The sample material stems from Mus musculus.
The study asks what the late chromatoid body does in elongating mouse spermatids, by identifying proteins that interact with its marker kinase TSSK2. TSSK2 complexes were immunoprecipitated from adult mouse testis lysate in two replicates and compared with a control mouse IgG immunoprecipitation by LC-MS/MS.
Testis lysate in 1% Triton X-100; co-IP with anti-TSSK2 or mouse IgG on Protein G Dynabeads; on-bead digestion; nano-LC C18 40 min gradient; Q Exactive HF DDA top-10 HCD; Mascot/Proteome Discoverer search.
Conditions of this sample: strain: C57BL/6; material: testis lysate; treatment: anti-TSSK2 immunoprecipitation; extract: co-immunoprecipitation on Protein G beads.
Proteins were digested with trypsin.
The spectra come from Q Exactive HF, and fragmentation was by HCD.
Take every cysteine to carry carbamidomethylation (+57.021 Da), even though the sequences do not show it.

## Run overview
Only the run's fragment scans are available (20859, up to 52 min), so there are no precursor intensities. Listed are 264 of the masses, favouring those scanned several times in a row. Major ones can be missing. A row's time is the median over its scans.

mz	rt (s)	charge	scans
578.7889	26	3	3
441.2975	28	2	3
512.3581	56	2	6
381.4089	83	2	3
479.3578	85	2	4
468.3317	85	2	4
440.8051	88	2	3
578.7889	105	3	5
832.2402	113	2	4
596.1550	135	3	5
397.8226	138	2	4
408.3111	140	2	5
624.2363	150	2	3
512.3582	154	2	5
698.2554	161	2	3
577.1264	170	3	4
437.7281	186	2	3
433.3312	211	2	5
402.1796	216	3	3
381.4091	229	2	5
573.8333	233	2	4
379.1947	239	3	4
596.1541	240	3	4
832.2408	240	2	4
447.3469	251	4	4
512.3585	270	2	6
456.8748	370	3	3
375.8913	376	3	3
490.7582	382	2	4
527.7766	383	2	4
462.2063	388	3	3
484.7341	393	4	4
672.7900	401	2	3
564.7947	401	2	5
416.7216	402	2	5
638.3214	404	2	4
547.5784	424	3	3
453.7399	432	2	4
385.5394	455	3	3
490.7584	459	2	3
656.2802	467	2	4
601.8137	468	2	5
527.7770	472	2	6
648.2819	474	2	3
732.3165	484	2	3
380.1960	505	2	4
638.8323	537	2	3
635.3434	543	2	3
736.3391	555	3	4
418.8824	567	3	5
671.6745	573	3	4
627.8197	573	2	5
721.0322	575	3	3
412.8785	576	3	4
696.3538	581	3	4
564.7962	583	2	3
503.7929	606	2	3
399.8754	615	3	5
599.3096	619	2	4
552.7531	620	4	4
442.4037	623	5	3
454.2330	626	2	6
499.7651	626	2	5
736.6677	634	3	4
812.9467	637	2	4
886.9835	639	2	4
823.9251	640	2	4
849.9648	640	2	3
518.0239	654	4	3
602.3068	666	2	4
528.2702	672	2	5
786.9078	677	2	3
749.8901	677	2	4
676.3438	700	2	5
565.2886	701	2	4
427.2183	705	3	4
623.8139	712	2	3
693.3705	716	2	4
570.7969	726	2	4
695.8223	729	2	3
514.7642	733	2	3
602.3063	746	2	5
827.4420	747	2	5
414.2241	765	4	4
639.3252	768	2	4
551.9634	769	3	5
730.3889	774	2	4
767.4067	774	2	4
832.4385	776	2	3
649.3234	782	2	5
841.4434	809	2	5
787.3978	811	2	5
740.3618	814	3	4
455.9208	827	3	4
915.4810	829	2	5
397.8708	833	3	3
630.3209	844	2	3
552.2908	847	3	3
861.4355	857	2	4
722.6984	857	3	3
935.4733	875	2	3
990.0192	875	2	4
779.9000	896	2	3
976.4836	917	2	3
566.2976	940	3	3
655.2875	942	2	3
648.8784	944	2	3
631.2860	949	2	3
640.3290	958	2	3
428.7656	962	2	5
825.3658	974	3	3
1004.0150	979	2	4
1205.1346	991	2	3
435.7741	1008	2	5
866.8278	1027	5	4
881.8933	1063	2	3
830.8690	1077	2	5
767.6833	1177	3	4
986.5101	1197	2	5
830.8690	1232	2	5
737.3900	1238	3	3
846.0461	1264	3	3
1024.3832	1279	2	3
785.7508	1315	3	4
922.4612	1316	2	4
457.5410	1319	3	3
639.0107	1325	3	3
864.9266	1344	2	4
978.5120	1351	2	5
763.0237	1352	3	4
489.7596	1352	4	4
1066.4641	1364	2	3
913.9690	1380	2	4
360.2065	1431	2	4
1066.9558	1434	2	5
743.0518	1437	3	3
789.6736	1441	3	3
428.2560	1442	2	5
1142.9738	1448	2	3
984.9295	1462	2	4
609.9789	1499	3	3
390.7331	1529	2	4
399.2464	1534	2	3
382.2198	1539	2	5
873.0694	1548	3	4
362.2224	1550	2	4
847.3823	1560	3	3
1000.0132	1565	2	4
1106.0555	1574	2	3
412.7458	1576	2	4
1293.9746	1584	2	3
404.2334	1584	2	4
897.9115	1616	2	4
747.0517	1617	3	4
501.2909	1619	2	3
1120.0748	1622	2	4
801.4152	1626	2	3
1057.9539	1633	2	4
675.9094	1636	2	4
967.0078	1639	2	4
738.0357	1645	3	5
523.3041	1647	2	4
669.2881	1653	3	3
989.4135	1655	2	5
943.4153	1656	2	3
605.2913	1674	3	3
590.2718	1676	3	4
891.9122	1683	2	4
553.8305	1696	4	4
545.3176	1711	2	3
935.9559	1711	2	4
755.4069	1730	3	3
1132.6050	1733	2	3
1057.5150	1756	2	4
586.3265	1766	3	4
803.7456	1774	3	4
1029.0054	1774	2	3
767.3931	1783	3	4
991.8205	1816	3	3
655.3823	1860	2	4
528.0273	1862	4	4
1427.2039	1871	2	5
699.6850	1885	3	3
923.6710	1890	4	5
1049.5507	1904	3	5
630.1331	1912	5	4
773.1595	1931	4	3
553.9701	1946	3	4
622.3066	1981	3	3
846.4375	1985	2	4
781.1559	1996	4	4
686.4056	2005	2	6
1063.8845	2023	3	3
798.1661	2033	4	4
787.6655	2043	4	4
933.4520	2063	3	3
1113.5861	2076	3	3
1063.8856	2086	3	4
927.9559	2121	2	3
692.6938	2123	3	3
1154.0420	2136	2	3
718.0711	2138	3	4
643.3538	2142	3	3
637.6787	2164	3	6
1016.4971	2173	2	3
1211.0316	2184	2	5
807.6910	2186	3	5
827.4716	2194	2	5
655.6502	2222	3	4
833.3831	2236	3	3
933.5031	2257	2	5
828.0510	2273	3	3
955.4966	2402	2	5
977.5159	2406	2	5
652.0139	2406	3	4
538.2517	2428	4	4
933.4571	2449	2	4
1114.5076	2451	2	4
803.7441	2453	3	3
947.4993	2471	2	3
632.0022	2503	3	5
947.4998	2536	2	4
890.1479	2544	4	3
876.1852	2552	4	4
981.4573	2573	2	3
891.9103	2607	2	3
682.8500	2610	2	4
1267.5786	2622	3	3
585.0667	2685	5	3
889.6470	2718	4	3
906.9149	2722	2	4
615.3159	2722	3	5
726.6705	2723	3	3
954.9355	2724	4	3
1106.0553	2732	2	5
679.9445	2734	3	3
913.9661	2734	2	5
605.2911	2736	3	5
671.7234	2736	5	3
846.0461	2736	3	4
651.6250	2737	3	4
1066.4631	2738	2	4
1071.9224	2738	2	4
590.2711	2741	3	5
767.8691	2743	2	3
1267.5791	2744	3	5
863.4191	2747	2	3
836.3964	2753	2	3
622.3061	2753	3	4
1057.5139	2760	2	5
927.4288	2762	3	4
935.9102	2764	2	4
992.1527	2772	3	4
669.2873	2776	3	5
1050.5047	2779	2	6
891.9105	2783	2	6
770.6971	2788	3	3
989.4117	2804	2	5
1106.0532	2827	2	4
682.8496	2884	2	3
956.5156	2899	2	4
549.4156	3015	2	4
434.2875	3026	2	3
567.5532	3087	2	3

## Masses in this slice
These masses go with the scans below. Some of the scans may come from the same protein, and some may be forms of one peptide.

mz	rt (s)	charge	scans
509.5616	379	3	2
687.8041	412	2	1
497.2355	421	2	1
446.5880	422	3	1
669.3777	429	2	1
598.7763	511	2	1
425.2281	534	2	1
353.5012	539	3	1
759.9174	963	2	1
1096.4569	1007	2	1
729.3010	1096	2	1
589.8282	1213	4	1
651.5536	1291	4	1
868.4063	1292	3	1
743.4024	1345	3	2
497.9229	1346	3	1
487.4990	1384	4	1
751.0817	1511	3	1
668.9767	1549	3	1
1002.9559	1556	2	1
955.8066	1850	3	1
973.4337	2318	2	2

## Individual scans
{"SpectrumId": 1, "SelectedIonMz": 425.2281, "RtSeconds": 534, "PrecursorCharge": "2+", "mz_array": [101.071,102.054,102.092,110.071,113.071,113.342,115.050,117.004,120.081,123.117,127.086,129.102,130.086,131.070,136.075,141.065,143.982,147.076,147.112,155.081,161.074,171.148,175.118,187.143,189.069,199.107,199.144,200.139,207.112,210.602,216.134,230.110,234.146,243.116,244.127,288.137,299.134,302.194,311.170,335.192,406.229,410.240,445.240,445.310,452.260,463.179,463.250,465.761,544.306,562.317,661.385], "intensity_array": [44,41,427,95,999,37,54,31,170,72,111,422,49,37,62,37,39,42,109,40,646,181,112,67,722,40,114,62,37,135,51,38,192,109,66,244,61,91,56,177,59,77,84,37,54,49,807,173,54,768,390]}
Best candidate: GMVVGATSK
Posterior probability: 0.99
Other contenders: none
What each peak is: 147.112 is y1 +K, 234.146 is y2 +S, 335.192 is y3 +T, 406.229 is y4 +A, 463.250 is y5 +G, 562.317 is y6 +V, 661.385 is y7 +V, 189.069 is b2 +GM, 288.137 is b3 +V, 129.102 is y1-H2O, 130.086 is y1-NH3, 216.134 is y2-H2O, 445.240 is y5-H2O, 544.306 is y6-H2O, 161.074 is a2, 171.148 is internal VV-CO, 199.144 is internal VV

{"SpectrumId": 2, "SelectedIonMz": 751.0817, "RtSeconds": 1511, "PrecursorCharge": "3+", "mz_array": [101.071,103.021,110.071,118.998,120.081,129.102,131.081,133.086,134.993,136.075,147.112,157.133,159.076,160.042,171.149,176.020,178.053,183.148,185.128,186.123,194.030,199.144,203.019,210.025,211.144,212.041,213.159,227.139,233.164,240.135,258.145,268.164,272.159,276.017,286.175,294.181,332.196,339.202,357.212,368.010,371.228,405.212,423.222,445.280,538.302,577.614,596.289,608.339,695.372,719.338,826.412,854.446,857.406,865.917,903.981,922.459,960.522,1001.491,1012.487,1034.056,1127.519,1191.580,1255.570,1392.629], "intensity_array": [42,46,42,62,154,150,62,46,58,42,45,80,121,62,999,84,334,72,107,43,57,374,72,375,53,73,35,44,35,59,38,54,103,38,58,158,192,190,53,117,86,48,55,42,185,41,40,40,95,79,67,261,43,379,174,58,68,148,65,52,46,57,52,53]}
Best candidate: LAFLVGQSIHREPNLSLSNR
Posterior probability: 0.60
Other contenders: none
What each peak is: 854.446 is y15^2+, 903.981 is y16^2+ +V, 960.522 is y17^2+ +L, 1034.056 is y18^2+ +F, 185.128 is b2 +LA, 332.196 is b3 +F, 445.280 is b4 +L, 157.133 is a2, 101.071 is imm. Q, 110.071 is imm. H, 120.081 is imm. F

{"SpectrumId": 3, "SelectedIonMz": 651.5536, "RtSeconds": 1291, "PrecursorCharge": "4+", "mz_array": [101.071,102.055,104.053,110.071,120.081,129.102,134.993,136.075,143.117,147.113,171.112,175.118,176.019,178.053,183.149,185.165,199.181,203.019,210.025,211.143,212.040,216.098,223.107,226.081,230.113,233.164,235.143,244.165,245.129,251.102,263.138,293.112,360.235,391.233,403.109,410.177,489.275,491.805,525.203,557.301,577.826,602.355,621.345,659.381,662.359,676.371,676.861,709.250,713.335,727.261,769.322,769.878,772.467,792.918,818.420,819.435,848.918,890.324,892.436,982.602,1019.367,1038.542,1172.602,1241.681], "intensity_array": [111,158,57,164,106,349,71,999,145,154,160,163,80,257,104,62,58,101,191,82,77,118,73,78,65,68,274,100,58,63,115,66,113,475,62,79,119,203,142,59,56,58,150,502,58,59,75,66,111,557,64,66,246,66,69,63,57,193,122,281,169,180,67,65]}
Best candidate: HGSGADSDYENTQSGDPLLGLEGKR
Posterior probability: 0.99
Other contenders: none
What each peak is: 175.118 is y1 +R, 360.235 is y3 +GK, 489.275 is y4 +E, 602.355 is y5 +L, 659.381 is y6 +G, 772.467 is y7 +L, 982.602 is y9 +PL, 491.805 is y9^2+, 577.826 is y11^2+ +GD, 1241.681 is y12 +S, 621.345 is y12^2+, 792.918 is y15^2+ +NTQ, 410.177 is b5, 525.203 is b6 +D, 727.261 is b8 +SD, 890.324 is b9 +Y, 1019.367 is b10 +E, 676.371 is y13-H2O^2+, 676.861 is y13-NH3^2+, 848.918 is y16-NH3^2+, 709.250 is b8-H2O, 143.117 is internal LG-CO, 171.112 is internal LG, 183.149 is internal PL-CO, 211.143 is internal PL, 216.098 is internal NT, 230.113 is internal TQ, 293.112 is internal YE, 101.071 is imm. Q, 102.055 is imm. E, 110.071 is imm. H, 136.075 is imm. Y

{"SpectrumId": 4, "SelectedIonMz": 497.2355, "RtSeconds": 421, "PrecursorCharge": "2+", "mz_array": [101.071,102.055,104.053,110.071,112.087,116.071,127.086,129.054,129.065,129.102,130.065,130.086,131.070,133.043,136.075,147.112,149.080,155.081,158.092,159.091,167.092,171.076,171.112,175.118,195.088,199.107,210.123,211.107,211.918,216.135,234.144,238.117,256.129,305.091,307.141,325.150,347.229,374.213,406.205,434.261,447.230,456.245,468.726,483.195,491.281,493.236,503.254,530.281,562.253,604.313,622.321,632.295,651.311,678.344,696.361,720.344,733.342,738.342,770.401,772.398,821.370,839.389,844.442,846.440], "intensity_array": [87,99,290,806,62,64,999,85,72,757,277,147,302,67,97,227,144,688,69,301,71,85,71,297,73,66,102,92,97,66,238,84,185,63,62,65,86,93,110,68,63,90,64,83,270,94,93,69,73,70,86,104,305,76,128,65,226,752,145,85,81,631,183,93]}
Best candidate: GPTSCGSLSK
Posterior probability: 0.99
Other contenders: none
What each peak is: 147.112 is y1 +K, 234.144 is y2 +S, 347.229 is y3 +L, 434.261 is y4 +S, 491.281 is y5 +G, 651.311 is y6 +C, 738.342 is y7 +S, 839.389 is y8 +T, 468.726 is y9^2+ +P, 155.081 is b2 +GP, 256.129 is b3 +T, 129.102 is y1-H2O, 130.086 is y1-NH3, 216.135 is y2-H2O, 238.117 is b3-H2O, 325.150 is b4-H2O, 127.086 is a2, 171.112 is internal PT-CO, 199.107 is internal PT, 305.091 is internal SCG, 133.043 is imm. C(cam)

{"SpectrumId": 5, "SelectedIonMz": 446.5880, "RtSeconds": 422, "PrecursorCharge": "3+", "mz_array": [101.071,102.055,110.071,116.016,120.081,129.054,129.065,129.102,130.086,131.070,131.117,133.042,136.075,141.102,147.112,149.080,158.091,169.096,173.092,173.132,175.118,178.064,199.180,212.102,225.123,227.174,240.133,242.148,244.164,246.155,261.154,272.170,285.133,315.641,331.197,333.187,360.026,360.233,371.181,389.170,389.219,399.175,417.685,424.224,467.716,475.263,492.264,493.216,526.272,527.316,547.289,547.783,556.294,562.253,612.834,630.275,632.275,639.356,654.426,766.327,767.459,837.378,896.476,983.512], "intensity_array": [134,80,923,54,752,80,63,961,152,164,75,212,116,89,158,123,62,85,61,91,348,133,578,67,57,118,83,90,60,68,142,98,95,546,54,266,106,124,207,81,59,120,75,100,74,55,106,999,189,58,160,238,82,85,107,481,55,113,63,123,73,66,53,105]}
Best candidate: ILQSEKIHQGGK
Posterior probability: 0.99
Other contenders: none
What each peak is: 147.112 is y1 +K, 261.154 is y3 +GG, 389.219 is y4 +Q, 526.272 is y5 +H, 639.356 is y6 +I, 767.459 is y7 +K, 983.512 is y9 +SE, 492.264 is y9^2+, 556.294 is y10^2+ +Q, 612.834 is y11^2+ +L, 227.174 is b2 +IL, 129.102 is y1-H2O, 130.086 is y1-NH3, 547.289 is y10-H2O^2+, 547.783 is y10-NH3^2+, 199.180 is a2, 101.071 is imm. Q, 102.055 is imm. E, 110.071 is imm. H

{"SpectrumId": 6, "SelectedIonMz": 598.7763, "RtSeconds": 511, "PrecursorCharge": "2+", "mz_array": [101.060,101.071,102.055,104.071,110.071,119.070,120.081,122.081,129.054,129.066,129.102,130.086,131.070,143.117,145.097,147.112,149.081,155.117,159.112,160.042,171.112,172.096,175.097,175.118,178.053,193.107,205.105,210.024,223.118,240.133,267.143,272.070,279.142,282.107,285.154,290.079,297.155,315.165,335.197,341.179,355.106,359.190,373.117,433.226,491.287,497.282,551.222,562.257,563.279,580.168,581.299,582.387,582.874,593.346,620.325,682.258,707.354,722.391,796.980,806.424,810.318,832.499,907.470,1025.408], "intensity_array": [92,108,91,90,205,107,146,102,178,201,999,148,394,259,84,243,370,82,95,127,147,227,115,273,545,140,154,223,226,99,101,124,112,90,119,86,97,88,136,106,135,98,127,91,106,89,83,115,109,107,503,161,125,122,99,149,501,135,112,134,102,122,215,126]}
Best candidate: ECTVSEGVSTK
Posterior probability: 0.99
Other contenders: none
What each peak is: 147.112 is y1 +K, 335.197 is y3 +ST, 491.287 is y5 +GV, 620.325 is y6 +E, 707.354 is y7 +S, 806.424 is y8 +V, 907.470 is y9 +T, 290.079 is b2 +EC, 129.102 is y1-H2O, 130.086 is y1-NH3, 272.070 is b2-H2O, 373.117 is b3-H2O, 102.055 is a1

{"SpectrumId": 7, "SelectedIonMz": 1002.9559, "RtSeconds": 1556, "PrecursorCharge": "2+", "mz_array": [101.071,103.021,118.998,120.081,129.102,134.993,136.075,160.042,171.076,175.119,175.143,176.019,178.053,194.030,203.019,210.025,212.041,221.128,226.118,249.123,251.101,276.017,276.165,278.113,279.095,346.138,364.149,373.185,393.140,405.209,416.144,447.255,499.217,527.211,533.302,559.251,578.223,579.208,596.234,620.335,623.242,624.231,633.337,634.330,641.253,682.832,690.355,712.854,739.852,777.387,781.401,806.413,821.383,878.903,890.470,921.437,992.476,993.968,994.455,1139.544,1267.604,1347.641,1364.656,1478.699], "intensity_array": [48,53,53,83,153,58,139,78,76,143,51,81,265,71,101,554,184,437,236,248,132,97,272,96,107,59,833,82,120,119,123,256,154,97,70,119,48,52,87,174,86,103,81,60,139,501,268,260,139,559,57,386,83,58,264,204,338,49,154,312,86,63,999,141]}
Best candidate: TFDYNPQFADWSKETR
Posterior probability: 0.99
Other contenders: none
What each peak is: 175.119 is y1 +R, 276.165 is y2 +T, 405.209 is y3 +E, 533.302 is y4 +K, 620.335 is y5 +S, 806.413 is y6 +W, 921.437 is y7 +D, 992.476 is y8 +A, 1139.544 is y9 +F, 1267.604 is y10 +Q, 1364.656 is y11 +P, 682.832 is y11^2+, 1478.699 is y12 +N, 739.852 is y12^2+, 821.383 is y13^2+ +Y, 878.903 is y14^2+ +D, 249.123 is b2 +TF, 364.149 is b3 +D, 527.211 is b4 +Y, 641.253 is b5 +N, 346.138 is b3-H2O, 623.242 is b5-H2O, 624.231 is b5-NH3, 221.128 is a2, 499.217 is a4, 226.118 is internal PQ, 251.101 is internal DY-CO, 278.113 is internal YN, 279.095 is internal DY, 373.185 is internal PQF, 393.140 is internal DYN, 559.251 is internal PQFAD, 101.071 is imm. Q, 120.081 is imm. F, 136.075 is imm. Y

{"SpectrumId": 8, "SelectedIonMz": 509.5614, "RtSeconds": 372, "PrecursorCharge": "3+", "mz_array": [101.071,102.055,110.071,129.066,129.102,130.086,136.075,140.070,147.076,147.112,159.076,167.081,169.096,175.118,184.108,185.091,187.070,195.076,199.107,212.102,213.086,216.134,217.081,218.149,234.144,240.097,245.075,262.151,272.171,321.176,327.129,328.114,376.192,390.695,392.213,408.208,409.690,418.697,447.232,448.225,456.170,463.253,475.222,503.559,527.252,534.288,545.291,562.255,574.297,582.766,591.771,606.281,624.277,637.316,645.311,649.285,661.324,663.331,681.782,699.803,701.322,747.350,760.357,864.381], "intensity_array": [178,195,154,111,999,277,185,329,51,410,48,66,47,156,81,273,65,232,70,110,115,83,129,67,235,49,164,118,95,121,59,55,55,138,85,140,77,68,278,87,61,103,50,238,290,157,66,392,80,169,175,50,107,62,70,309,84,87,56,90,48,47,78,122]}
Best candidate: QTDECIRSESSSK
Posterior probability: 0.99
Other contenders: none
What each peak is: 147.112 is y1 +K, 234.144 is y2 +S, 321.176 is y3 +S, 408.208 is y4 +S, 624.277 is y6 +SE, 390.695 is y7^2+ +R, 447.232 is y8^2+ +I, 527.252 is y9^2+ +C, 591.771 is y10^2+ +E, 649.285 is y11^2+ +D, 699.803 is y12^2+ +T, 129.102 is y1-H2O, 130.086 is y1-NH3, 216.134 is y2-H2O, 582.766 is y10-H2O^2+, 212.102 is b2-H2O, 213.086 is b2-NH3, 327.129 is b3-H2O, 328.114 is b3-NH3, 456.170 is b4-H2O, 681.782 is b12-H2O^2+, 101.071 is a1, 503.559 is parent-H2O^3+, 217.081 is internal TD, 245.075 is internal DE, 102.055 is imm. E

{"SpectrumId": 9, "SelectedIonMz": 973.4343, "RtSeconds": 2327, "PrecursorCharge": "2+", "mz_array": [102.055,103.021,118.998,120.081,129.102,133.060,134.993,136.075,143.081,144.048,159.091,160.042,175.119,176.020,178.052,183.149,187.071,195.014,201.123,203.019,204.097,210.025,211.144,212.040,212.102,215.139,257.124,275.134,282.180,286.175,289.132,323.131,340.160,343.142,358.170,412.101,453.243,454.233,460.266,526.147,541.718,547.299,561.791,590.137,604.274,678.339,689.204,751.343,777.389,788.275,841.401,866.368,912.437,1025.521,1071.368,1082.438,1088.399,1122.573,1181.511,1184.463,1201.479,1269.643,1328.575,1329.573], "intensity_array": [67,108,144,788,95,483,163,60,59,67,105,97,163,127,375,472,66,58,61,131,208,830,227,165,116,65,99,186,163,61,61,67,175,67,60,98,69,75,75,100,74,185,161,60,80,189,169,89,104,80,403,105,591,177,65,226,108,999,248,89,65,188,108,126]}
Best candidate: none found

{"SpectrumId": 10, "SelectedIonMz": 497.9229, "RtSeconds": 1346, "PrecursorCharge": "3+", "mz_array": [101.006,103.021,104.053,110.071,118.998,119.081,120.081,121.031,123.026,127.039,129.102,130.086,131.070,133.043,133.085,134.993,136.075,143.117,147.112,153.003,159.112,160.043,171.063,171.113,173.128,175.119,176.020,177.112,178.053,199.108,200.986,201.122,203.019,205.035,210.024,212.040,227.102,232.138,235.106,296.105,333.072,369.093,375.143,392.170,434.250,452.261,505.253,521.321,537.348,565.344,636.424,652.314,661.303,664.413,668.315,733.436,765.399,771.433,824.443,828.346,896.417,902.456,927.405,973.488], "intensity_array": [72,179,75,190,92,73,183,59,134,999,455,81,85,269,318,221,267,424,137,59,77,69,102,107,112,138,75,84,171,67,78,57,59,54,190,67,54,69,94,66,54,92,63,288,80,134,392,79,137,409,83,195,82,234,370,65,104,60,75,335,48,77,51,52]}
Best candidate: RPPTIVCYICGR
Posterior probability: 0.99
Other contenders: none
What each peak is: 175.119 is y1 +R, 232.138 is y2 +G, 392.170 is y3 +C, 505.253 is y4 +I, 668.315 is y5 +Y, 828.346 is y6 +C, 452.261 is b4, 565.344 is b5 +I, 664.413 is b6 +V, 824.443 is b7 +C, 375.143 is y3-NH3, 434.250 is b4-H2O, 537.348 is a5, 133.043 is imm. C(cam), 136.075 is imm. Y

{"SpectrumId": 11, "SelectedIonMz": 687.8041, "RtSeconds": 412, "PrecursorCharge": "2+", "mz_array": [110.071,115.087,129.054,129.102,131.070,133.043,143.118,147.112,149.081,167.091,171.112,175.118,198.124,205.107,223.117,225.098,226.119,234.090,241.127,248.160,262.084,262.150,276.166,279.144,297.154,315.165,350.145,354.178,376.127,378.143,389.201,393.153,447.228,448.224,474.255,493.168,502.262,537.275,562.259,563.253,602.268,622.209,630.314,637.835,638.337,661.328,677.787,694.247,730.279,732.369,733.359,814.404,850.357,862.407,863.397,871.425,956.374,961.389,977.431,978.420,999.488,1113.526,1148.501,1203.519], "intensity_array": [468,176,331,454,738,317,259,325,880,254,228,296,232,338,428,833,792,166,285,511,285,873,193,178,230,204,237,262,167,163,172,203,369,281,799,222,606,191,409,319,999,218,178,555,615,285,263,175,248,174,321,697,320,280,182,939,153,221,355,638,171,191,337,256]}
Best candidate: CTNQGPSGAPETR
Posterior probability: 0.99
Other contenders: none
What each peak is: 175.118 is y1 +R, 276.166 is y2 +T, 502.262 is y4 +PE, 630.314 is y6 +GA, 814.404 is y8 +PS, 871.425 is y9 +G, 999.488 is y10 +Q, 1113.526 is y11 +N, 262.084 is b2 +CT, 376.127 is b3 +N, 133.043 is a1, 234.090 is a2

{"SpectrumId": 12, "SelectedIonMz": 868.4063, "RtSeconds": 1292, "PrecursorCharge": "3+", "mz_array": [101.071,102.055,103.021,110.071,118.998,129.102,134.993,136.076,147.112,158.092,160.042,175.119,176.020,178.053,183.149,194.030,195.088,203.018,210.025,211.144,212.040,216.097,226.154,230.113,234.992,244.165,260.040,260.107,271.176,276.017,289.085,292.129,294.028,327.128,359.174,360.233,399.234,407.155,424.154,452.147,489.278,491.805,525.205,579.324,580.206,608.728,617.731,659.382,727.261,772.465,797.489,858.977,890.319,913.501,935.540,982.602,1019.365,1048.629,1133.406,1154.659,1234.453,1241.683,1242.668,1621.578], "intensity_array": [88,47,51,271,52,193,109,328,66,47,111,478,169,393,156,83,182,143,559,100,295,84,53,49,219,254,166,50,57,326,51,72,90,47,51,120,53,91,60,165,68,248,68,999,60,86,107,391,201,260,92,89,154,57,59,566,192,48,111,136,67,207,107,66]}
Same neutral mass as scan 3, at another charge and at about the same time. Recurring here: that scan's y1, y3, y4, y6, y7, y9, y9^2+ and y12.
Best candidate: HGSGADSDYENTQSGDPLLGLEGKR
Posterior probability: 0.99
Other contenders: none
What each peak is: 175.119 is y1 +R, 360.233 is y3 +GK, 489.278 is y4 +E, 659.382 is y6 +GL, 772.465 is y7 +L, 982.602 is y9 +PL, 491.805 is y9^2+, 1154.659 is y11 +GD, 1241.683 is y12 +S, 195.088 is b2 +HG, 525.205 is b6, 727.261 is b8 +SD, 890.319 is b9 +Y, 1019.365 is b10 +E, 1133.406 is b11 +N, 1234.453 is b12 +T, 617.731 is b12^2+, 1621.578 is b16, 158.092 is y1-NH3, 608.728 is b12-H2O^2+, 183.149 is internal PL-CO, 211.144 is internal PL, 216.097 is internal NT, 230.113 is internal TQ, 407.155 is internal YEN, 101.071 is imm. Q, 102.055 is imm. E, 110.071 is imm. H, 136.076 is imm. Y

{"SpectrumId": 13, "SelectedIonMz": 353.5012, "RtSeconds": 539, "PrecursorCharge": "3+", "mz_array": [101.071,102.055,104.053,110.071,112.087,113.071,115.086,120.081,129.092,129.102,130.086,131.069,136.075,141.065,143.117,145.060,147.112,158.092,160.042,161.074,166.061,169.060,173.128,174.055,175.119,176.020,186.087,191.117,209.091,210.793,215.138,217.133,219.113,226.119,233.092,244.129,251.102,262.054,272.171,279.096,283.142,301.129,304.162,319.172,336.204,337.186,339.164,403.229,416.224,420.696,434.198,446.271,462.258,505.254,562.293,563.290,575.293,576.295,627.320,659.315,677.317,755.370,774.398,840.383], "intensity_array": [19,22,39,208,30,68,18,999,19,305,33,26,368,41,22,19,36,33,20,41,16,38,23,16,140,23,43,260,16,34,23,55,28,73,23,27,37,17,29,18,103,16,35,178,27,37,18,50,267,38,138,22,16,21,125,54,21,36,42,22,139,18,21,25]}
Best candidate: AFYDKDGSR
Posterior probability: 0.99
Other contenders: none
What each peak is: 175.119 is y1 +R, 319.172 is y3 +GS, 434.198 is y4 +D, 562.293 is y5 +K, 677.317 is y6 +D, 339.164 is y6^2+, 840.383 is y7 +Y, 420.696 is y7^2+, 219.113 is b2 +AF, 158.092 is y1-NH3, 209.091 is y4-NH3^2+, 659.315 is y6-H2O, 191.117 is a2, 145.060 is internal GS, 244.129 is internal DK, 251.102 is internal YD-CO, 279.096 is internal YD, 112.087 is imm. R-NH3, 120.081 is imm. F, 136.075 is imm. Y

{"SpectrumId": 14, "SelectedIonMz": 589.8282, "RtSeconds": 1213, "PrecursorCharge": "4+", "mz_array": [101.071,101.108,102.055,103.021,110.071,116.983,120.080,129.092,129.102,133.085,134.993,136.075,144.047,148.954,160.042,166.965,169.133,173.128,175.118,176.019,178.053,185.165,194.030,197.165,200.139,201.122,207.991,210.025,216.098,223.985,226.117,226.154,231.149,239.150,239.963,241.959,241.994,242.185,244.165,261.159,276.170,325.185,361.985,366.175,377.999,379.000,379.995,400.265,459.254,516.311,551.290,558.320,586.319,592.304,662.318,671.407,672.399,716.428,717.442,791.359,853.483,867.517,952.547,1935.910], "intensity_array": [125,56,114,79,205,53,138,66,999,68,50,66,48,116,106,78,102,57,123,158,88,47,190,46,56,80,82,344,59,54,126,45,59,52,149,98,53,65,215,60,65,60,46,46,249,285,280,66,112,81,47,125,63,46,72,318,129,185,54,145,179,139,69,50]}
Best candidate: KQYNQEITDLKQPVLVSQPK
Posterior probability: 0.90
Other contenders: none
What each peak is: 244.165 is y2 +PK, 459.254 is y4 +SQ, 558.320 is y5 +V, 671.407 is y6 +L, 867.517 is y8 +PV, 662.318 is b5, 791.359 is b6 +E, 129.102 is y1-H2O, 226.154 is y2-H2O, 239.150 is b2-H2O, 120.080 is b2-H2O^2+, 101.108 is a1, 101.071 is imm. Q, 102.055 is imm. E, 136.075 is imm. Y

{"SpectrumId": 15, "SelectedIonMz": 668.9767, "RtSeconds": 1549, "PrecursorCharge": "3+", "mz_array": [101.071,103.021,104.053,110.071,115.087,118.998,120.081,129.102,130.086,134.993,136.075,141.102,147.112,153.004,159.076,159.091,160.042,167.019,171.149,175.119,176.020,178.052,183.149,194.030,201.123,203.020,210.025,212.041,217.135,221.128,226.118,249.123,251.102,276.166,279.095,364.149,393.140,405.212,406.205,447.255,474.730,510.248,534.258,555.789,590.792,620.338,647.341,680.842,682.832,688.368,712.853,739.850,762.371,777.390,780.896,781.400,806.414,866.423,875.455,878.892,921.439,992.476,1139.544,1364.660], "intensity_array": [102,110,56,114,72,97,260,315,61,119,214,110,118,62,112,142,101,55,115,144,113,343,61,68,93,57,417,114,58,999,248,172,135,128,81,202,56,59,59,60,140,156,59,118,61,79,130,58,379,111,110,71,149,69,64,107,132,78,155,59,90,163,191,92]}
The same neutral mass as scan 7, in a different charge state and at about the same time. The peaks in common include that scan's y6, y7, y8, y9, y11, y11^2+, y12^2+ and y14^2+.
Best candidate: TFDYNPQFADWSKETR
Posterior probability: 0.99
Other contenders: none
What each peak is: 175.119 is y1 +R, 276.166 is y2 +T, 405.212 is y3 +E, 620.338 is y5 +SK, 806.414 is y6 +W, 921.439 is y7 +D, 992.476 is y8 +A, 1139.544 is y9 +F, 1364.660 is y11 +PQ, 682.832 is y11^2+, 739.850 is y12^2+ +N, 878.892 is y14^2+ +DY, 249.123 is b2 +TF, 364.149 is b3 +D, 221.128 is a2, 226.118 is internal PQ, 251.102 is internal DY-CO, 279.095 is internal DY, 393.140 is internal DYN, 101.071 is imm. Q, 120.081 is imm. F, 136.075 is imm. Y, 159.091 is imm. W

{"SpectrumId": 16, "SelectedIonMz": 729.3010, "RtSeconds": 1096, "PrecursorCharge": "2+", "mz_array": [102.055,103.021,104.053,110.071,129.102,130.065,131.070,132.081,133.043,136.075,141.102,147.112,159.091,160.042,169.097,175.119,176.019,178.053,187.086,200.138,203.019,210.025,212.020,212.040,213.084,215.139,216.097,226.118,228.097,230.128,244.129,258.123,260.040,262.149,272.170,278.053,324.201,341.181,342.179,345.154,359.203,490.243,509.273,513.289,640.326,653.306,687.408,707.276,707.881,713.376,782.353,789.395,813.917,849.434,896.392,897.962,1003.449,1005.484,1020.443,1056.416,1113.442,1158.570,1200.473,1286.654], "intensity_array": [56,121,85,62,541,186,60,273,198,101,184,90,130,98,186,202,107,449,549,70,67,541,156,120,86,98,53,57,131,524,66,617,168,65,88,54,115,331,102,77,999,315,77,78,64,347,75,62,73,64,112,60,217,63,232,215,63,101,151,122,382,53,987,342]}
Best candidate: AWSGCNEYMPSR
Posterior probability: 0.99
Other contenders: none
What each peak is: 175.119 is y1 +R, 262.149 is y2 +S, 359.203 is y3 +P, 490.243 is y4 +M, 653.306 is y5 +Y, 782.353 is y6 +E, 896.392 is y7 +N, 1056.416 is y8 +C, 1113.442 is y9 +G, 1200.473 is y10 +S, 258.123 is b2 +AW, 345.154 is b3 +S, 342.179 is y3-NH3, 230.128 is a2, 102.055 is imm. E, 104.053 is imm. M, 133.043 is imm. C(cam), 136.075 is imm. Y, 159.091 is imm. W

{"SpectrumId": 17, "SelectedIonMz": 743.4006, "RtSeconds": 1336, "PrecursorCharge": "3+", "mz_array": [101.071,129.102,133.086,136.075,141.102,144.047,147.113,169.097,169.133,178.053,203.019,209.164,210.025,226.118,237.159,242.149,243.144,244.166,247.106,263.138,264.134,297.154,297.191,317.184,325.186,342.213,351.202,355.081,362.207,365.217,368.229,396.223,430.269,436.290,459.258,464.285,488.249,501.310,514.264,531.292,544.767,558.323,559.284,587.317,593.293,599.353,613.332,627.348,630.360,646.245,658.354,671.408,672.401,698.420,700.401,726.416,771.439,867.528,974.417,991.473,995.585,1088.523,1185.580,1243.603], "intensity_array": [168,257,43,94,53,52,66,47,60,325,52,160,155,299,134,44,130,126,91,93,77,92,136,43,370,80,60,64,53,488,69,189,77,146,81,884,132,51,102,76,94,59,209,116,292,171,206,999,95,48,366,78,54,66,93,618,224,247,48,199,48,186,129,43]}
Compared with scan 14, this peptide measures about 128.10 Da lighter. Shared peaks include that scan's y2, y4, y5, y6 and y8.
Best candidate: QYNQEITDLKQPVLVSQPK
Posterior probability: 0.90
Other contenders: none
What each peak is: 147.113 is y1 +K, 244.166 is y2 +P, 459.258 is y4 +SQ, 558.323 is y5 +V, 671.408 is y6 +L, 867.528 is y8 +PV, 995.585 is y9 +Q, 129.102 is y1-H2O, 646.245 is b5-NH3, 974.417 is b8-H2O, 101.071 is a1, 264.134 is a2, 136.075 is imm. Y

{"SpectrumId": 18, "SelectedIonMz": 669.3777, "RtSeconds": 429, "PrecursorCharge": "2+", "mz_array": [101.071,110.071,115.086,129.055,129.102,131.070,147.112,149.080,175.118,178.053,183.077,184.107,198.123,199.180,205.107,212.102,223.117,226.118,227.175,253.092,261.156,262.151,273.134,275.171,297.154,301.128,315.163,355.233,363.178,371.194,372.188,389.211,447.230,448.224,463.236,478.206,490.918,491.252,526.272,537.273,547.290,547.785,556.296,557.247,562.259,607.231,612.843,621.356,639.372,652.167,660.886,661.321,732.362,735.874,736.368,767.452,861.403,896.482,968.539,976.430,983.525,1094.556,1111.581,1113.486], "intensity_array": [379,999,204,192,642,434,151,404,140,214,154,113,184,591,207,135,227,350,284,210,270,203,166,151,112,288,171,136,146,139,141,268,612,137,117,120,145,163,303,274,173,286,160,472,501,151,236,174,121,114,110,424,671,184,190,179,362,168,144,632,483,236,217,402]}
The same neutral mass as scan 5, at another charge and at about the same time. The peaks in common include that scan's y1, y3, y4, y5, y7, y9, y10^2+ and y11^2+.
Best candidate: ILQSEKIHQGGK
Posterior probability: 0.99
Other contenders: none
What each peak is: 147.112 is y1 +K, 261.156 is y3 +GG, 389.211 is y4 +Q, 526.272 is y5 +H, 767.452 is y7 +KI, 896.482 is y8 +E, 983.525 is y9 +S, 1111.581 is y10 +Q, 556.296 is y10^2+, 612.843 is y11^2+ +L, 227.175 is b2 +IL, 355.233 is b3 +Q, 129.102 is y1-H2O, 372.188 is y4-NH3, 1094.556 is y10-NH3, 547.290 is y10-H2O^2+, 547.785 is y10-NH3^2+, 199.180 is a2, 101.071 is imm. Q, 110.071 is imm. H

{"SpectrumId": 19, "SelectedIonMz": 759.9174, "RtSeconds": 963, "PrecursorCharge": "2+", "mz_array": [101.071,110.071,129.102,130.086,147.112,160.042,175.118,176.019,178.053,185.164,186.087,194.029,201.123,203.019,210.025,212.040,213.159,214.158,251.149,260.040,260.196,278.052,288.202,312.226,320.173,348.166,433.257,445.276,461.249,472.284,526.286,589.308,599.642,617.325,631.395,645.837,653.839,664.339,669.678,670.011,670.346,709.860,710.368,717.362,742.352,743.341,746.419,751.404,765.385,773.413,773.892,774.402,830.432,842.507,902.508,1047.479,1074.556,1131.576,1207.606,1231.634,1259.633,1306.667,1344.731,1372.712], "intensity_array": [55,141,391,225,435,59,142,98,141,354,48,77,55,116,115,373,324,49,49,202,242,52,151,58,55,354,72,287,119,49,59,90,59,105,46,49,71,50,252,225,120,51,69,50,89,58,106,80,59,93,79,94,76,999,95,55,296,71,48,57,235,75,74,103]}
Best candidate: VIVYRDGVGDGQLK
Posterior probability: 0.99
Other contenders: none
What each peak is: 147.112 is y1 +K, 260.196 is y2 +L, 445.276 is y4 +GQ, 617.325 is y6 +GD, 773.413 is y8 +GV, 1207.606 is y11 +YRD, 1306.667 is y12 +V, 653.839 is y12^2+, 213.159 is b2 +VI, 312.226 is b3 +V, 631.395 is b5 +YR, 746.419 is b6 +D, 902.508 is b8 +GV, 1074.556 is b10 +GD, 1131.576 is b11 +G, 1259.633 is b12 +Q, 1372.712 is b13 +L, 129.102 is y1-H2O, 130.086 is y1-NH3, 185.164 is a2, 1231.634 is a12, 1344.731 is a13, 751.404 is parent-NH3^2+, 101.071 is imm. Q

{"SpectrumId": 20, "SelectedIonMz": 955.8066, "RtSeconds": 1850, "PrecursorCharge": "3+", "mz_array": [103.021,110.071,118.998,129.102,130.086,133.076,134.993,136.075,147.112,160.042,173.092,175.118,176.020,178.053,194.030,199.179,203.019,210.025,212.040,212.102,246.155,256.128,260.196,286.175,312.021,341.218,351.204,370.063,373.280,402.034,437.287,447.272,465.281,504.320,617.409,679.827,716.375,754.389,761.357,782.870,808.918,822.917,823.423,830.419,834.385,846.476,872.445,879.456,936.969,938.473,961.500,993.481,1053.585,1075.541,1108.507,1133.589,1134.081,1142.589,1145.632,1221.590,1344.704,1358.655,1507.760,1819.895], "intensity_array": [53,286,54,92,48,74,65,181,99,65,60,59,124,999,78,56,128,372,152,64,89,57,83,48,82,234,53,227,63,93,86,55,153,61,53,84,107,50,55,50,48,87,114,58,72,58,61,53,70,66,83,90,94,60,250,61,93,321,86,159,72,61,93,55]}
Best candidate: LTSRPQWALYQYHIDYNPLMEAR
Posterior probability: 0.90
Other contenders: none
What each peak is: 175.118 is y1 +R, 246.155 is y2 +A, 716.375 is y6, 830.419 is y7 +N, 993.481 is y8 +Y, 1108.507 is y9 +D, 1221.590 is y10 +I, 1358.655 is y11 +H, 679.827 is y11^2+, 761.357 is y12^2+ +Y, 1053.585 is b9, 1344.704 is b11 +YQ, 1507.760 is b12 +Y, 754.389 is b12^2+, 822.917 is b13^2+ +H, 879.456 is b14^2+ +I, 936.969 is b15^2+ +D, 110.071 is imm. H, 136.075 is imm. Y, 823.423 is b13^2+ 13C

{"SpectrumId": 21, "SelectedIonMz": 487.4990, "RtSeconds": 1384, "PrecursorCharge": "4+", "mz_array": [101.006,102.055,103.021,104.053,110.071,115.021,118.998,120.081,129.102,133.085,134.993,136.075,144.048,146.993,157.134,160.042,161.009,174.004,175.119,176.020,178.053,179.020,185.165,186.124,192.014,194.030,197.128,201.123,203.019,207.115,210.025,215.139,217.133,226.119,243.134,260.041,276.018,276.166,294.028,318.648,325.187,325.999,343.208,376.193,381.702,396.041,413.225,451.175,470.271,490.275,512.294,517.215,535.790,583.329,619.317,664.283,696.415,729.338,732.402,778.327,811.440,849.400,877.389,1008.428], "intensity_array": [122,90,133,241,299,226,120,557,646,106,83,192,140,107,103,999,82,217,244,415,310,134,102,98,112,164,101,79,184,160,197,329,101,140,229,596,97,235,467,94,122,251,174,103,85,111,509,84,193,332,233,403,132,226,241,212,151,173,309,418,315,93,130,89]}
Best candidate: MRNDFNVMKDLAVHTR
Posterior probability: 0.99
Other contenders: none
What each peak is: 175.119 is y1 +R, 276.166 is y2 +T, 413.225 is y3 +H, 207.115 is y3^2+, 512.294 is y4 +V, 583.329 is y5 +A, 696.415 is y6 +L, 811.440 is y7 +D, 470.271 is y8^2+ +K, 535.790 is y9^2+ +M, 517.215 is b4, 664.283 is b5 +F, 778.327 is b6 +N, 877.389 is b7 +V, 1008.428 is b8 +M, 849.400 is a7, 104.053 is imm. M, 110.071 is imm. H, 120.081 is imm. F

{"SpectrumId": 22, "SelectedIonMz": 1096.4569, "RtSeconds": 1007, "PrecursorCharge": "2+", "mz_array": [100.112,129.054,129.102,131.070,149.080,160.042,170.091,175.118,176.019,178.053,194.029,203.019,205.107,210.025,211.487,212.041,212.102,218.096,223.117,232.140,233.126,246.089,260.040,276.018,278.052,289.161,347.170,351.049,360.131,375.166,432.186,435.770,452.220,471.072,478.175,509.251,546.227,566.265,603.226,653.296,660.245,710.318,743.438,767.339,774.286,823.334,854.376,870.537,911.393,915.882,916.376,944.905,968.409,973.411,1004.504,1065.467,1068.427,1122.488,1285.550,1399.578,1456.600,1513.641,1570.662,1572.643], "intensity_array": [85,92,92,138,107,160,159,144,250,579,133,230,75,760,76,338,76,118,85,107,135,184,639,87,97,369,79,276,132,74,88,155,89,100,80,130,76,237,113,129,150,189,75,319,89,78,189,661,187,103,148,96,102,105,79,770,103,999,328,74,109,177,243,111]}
Best candidate: none found

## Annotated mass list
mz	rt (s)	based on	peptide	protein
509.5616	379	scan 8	QTDECIRSESSSK	Arhgef6
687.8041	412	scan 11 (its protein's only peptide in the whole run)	CTNQGPSGAPETR	Entr1 (rests on one peptide)
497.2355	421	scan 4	GPTSCGSLSK	Arhgef6
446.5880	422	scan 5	ILQSEKIHQGGK	Piwil1
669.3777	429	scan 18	ILQSEKIHQGGK	Piwil1
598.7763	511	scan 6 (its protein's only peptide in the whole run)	ECTVSEGVSTK	Hemgn (rests on one peptide)
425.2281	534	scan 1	GMVVGATSK	Piwil1
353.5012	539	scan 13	AFYDKDGSR	D1Pas1
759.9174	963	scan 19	VIVYRDGVGDGQLK	Piwil1
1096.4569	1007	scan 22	no label	-
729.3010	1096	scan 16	AWSGCNEYMPSR	Piwil1
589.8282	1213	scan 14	KQYNQEITDLKQPVLVSQPK	Piwil1
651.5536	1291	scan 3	HGSGADSDYENTQSGDPLLGLEGKR	Git1
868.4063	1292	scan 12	HGSGADSDYENTQSGDPLLGLEGKR	Git1
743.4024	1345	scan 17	QYNQEITDLKQPVLVSQPK	Piwil1
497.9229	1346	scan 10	RPPTIVCYICGR	RIKEN cDNA 1700034E13 gene (Q9D2T6)
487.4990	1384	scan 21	MRNDFNVMKDLAVHTR	Piwil1
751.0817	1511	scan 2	LAFLVGQSIHREPNLSLSNR (uncertain)	Piwil1, if the peptide is right
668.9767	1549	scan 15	TFDYNPQFADWSKETR	Piwil1
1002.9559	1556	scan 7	TFDYNPQFADWSKETR	Piwil1
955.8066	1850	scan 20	LTSRPQWALYQYHIDYNPLMEAR	Piwil1
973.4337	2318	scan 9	no label	-

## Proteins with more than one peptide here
- Scans 1, 5, 7, 14, 15, 16, 17, 18, 19, 20 and 21: 9 peptides of Piwi-like protein 1 (Piwil1, Q9JMB7). These scans cover residues 54-62, 122-144, 349-368, 397-412, 457-484 and 686-711 of its 862 residues. Scan 2 may belong here too.
- Scans 4 and 8: 2 peptides of Rho guanine nucleotide exchange factor 6 (Arhgef6, Q8K4I3). These scans cover residues 548-557 and 754-766 of its 771 residues.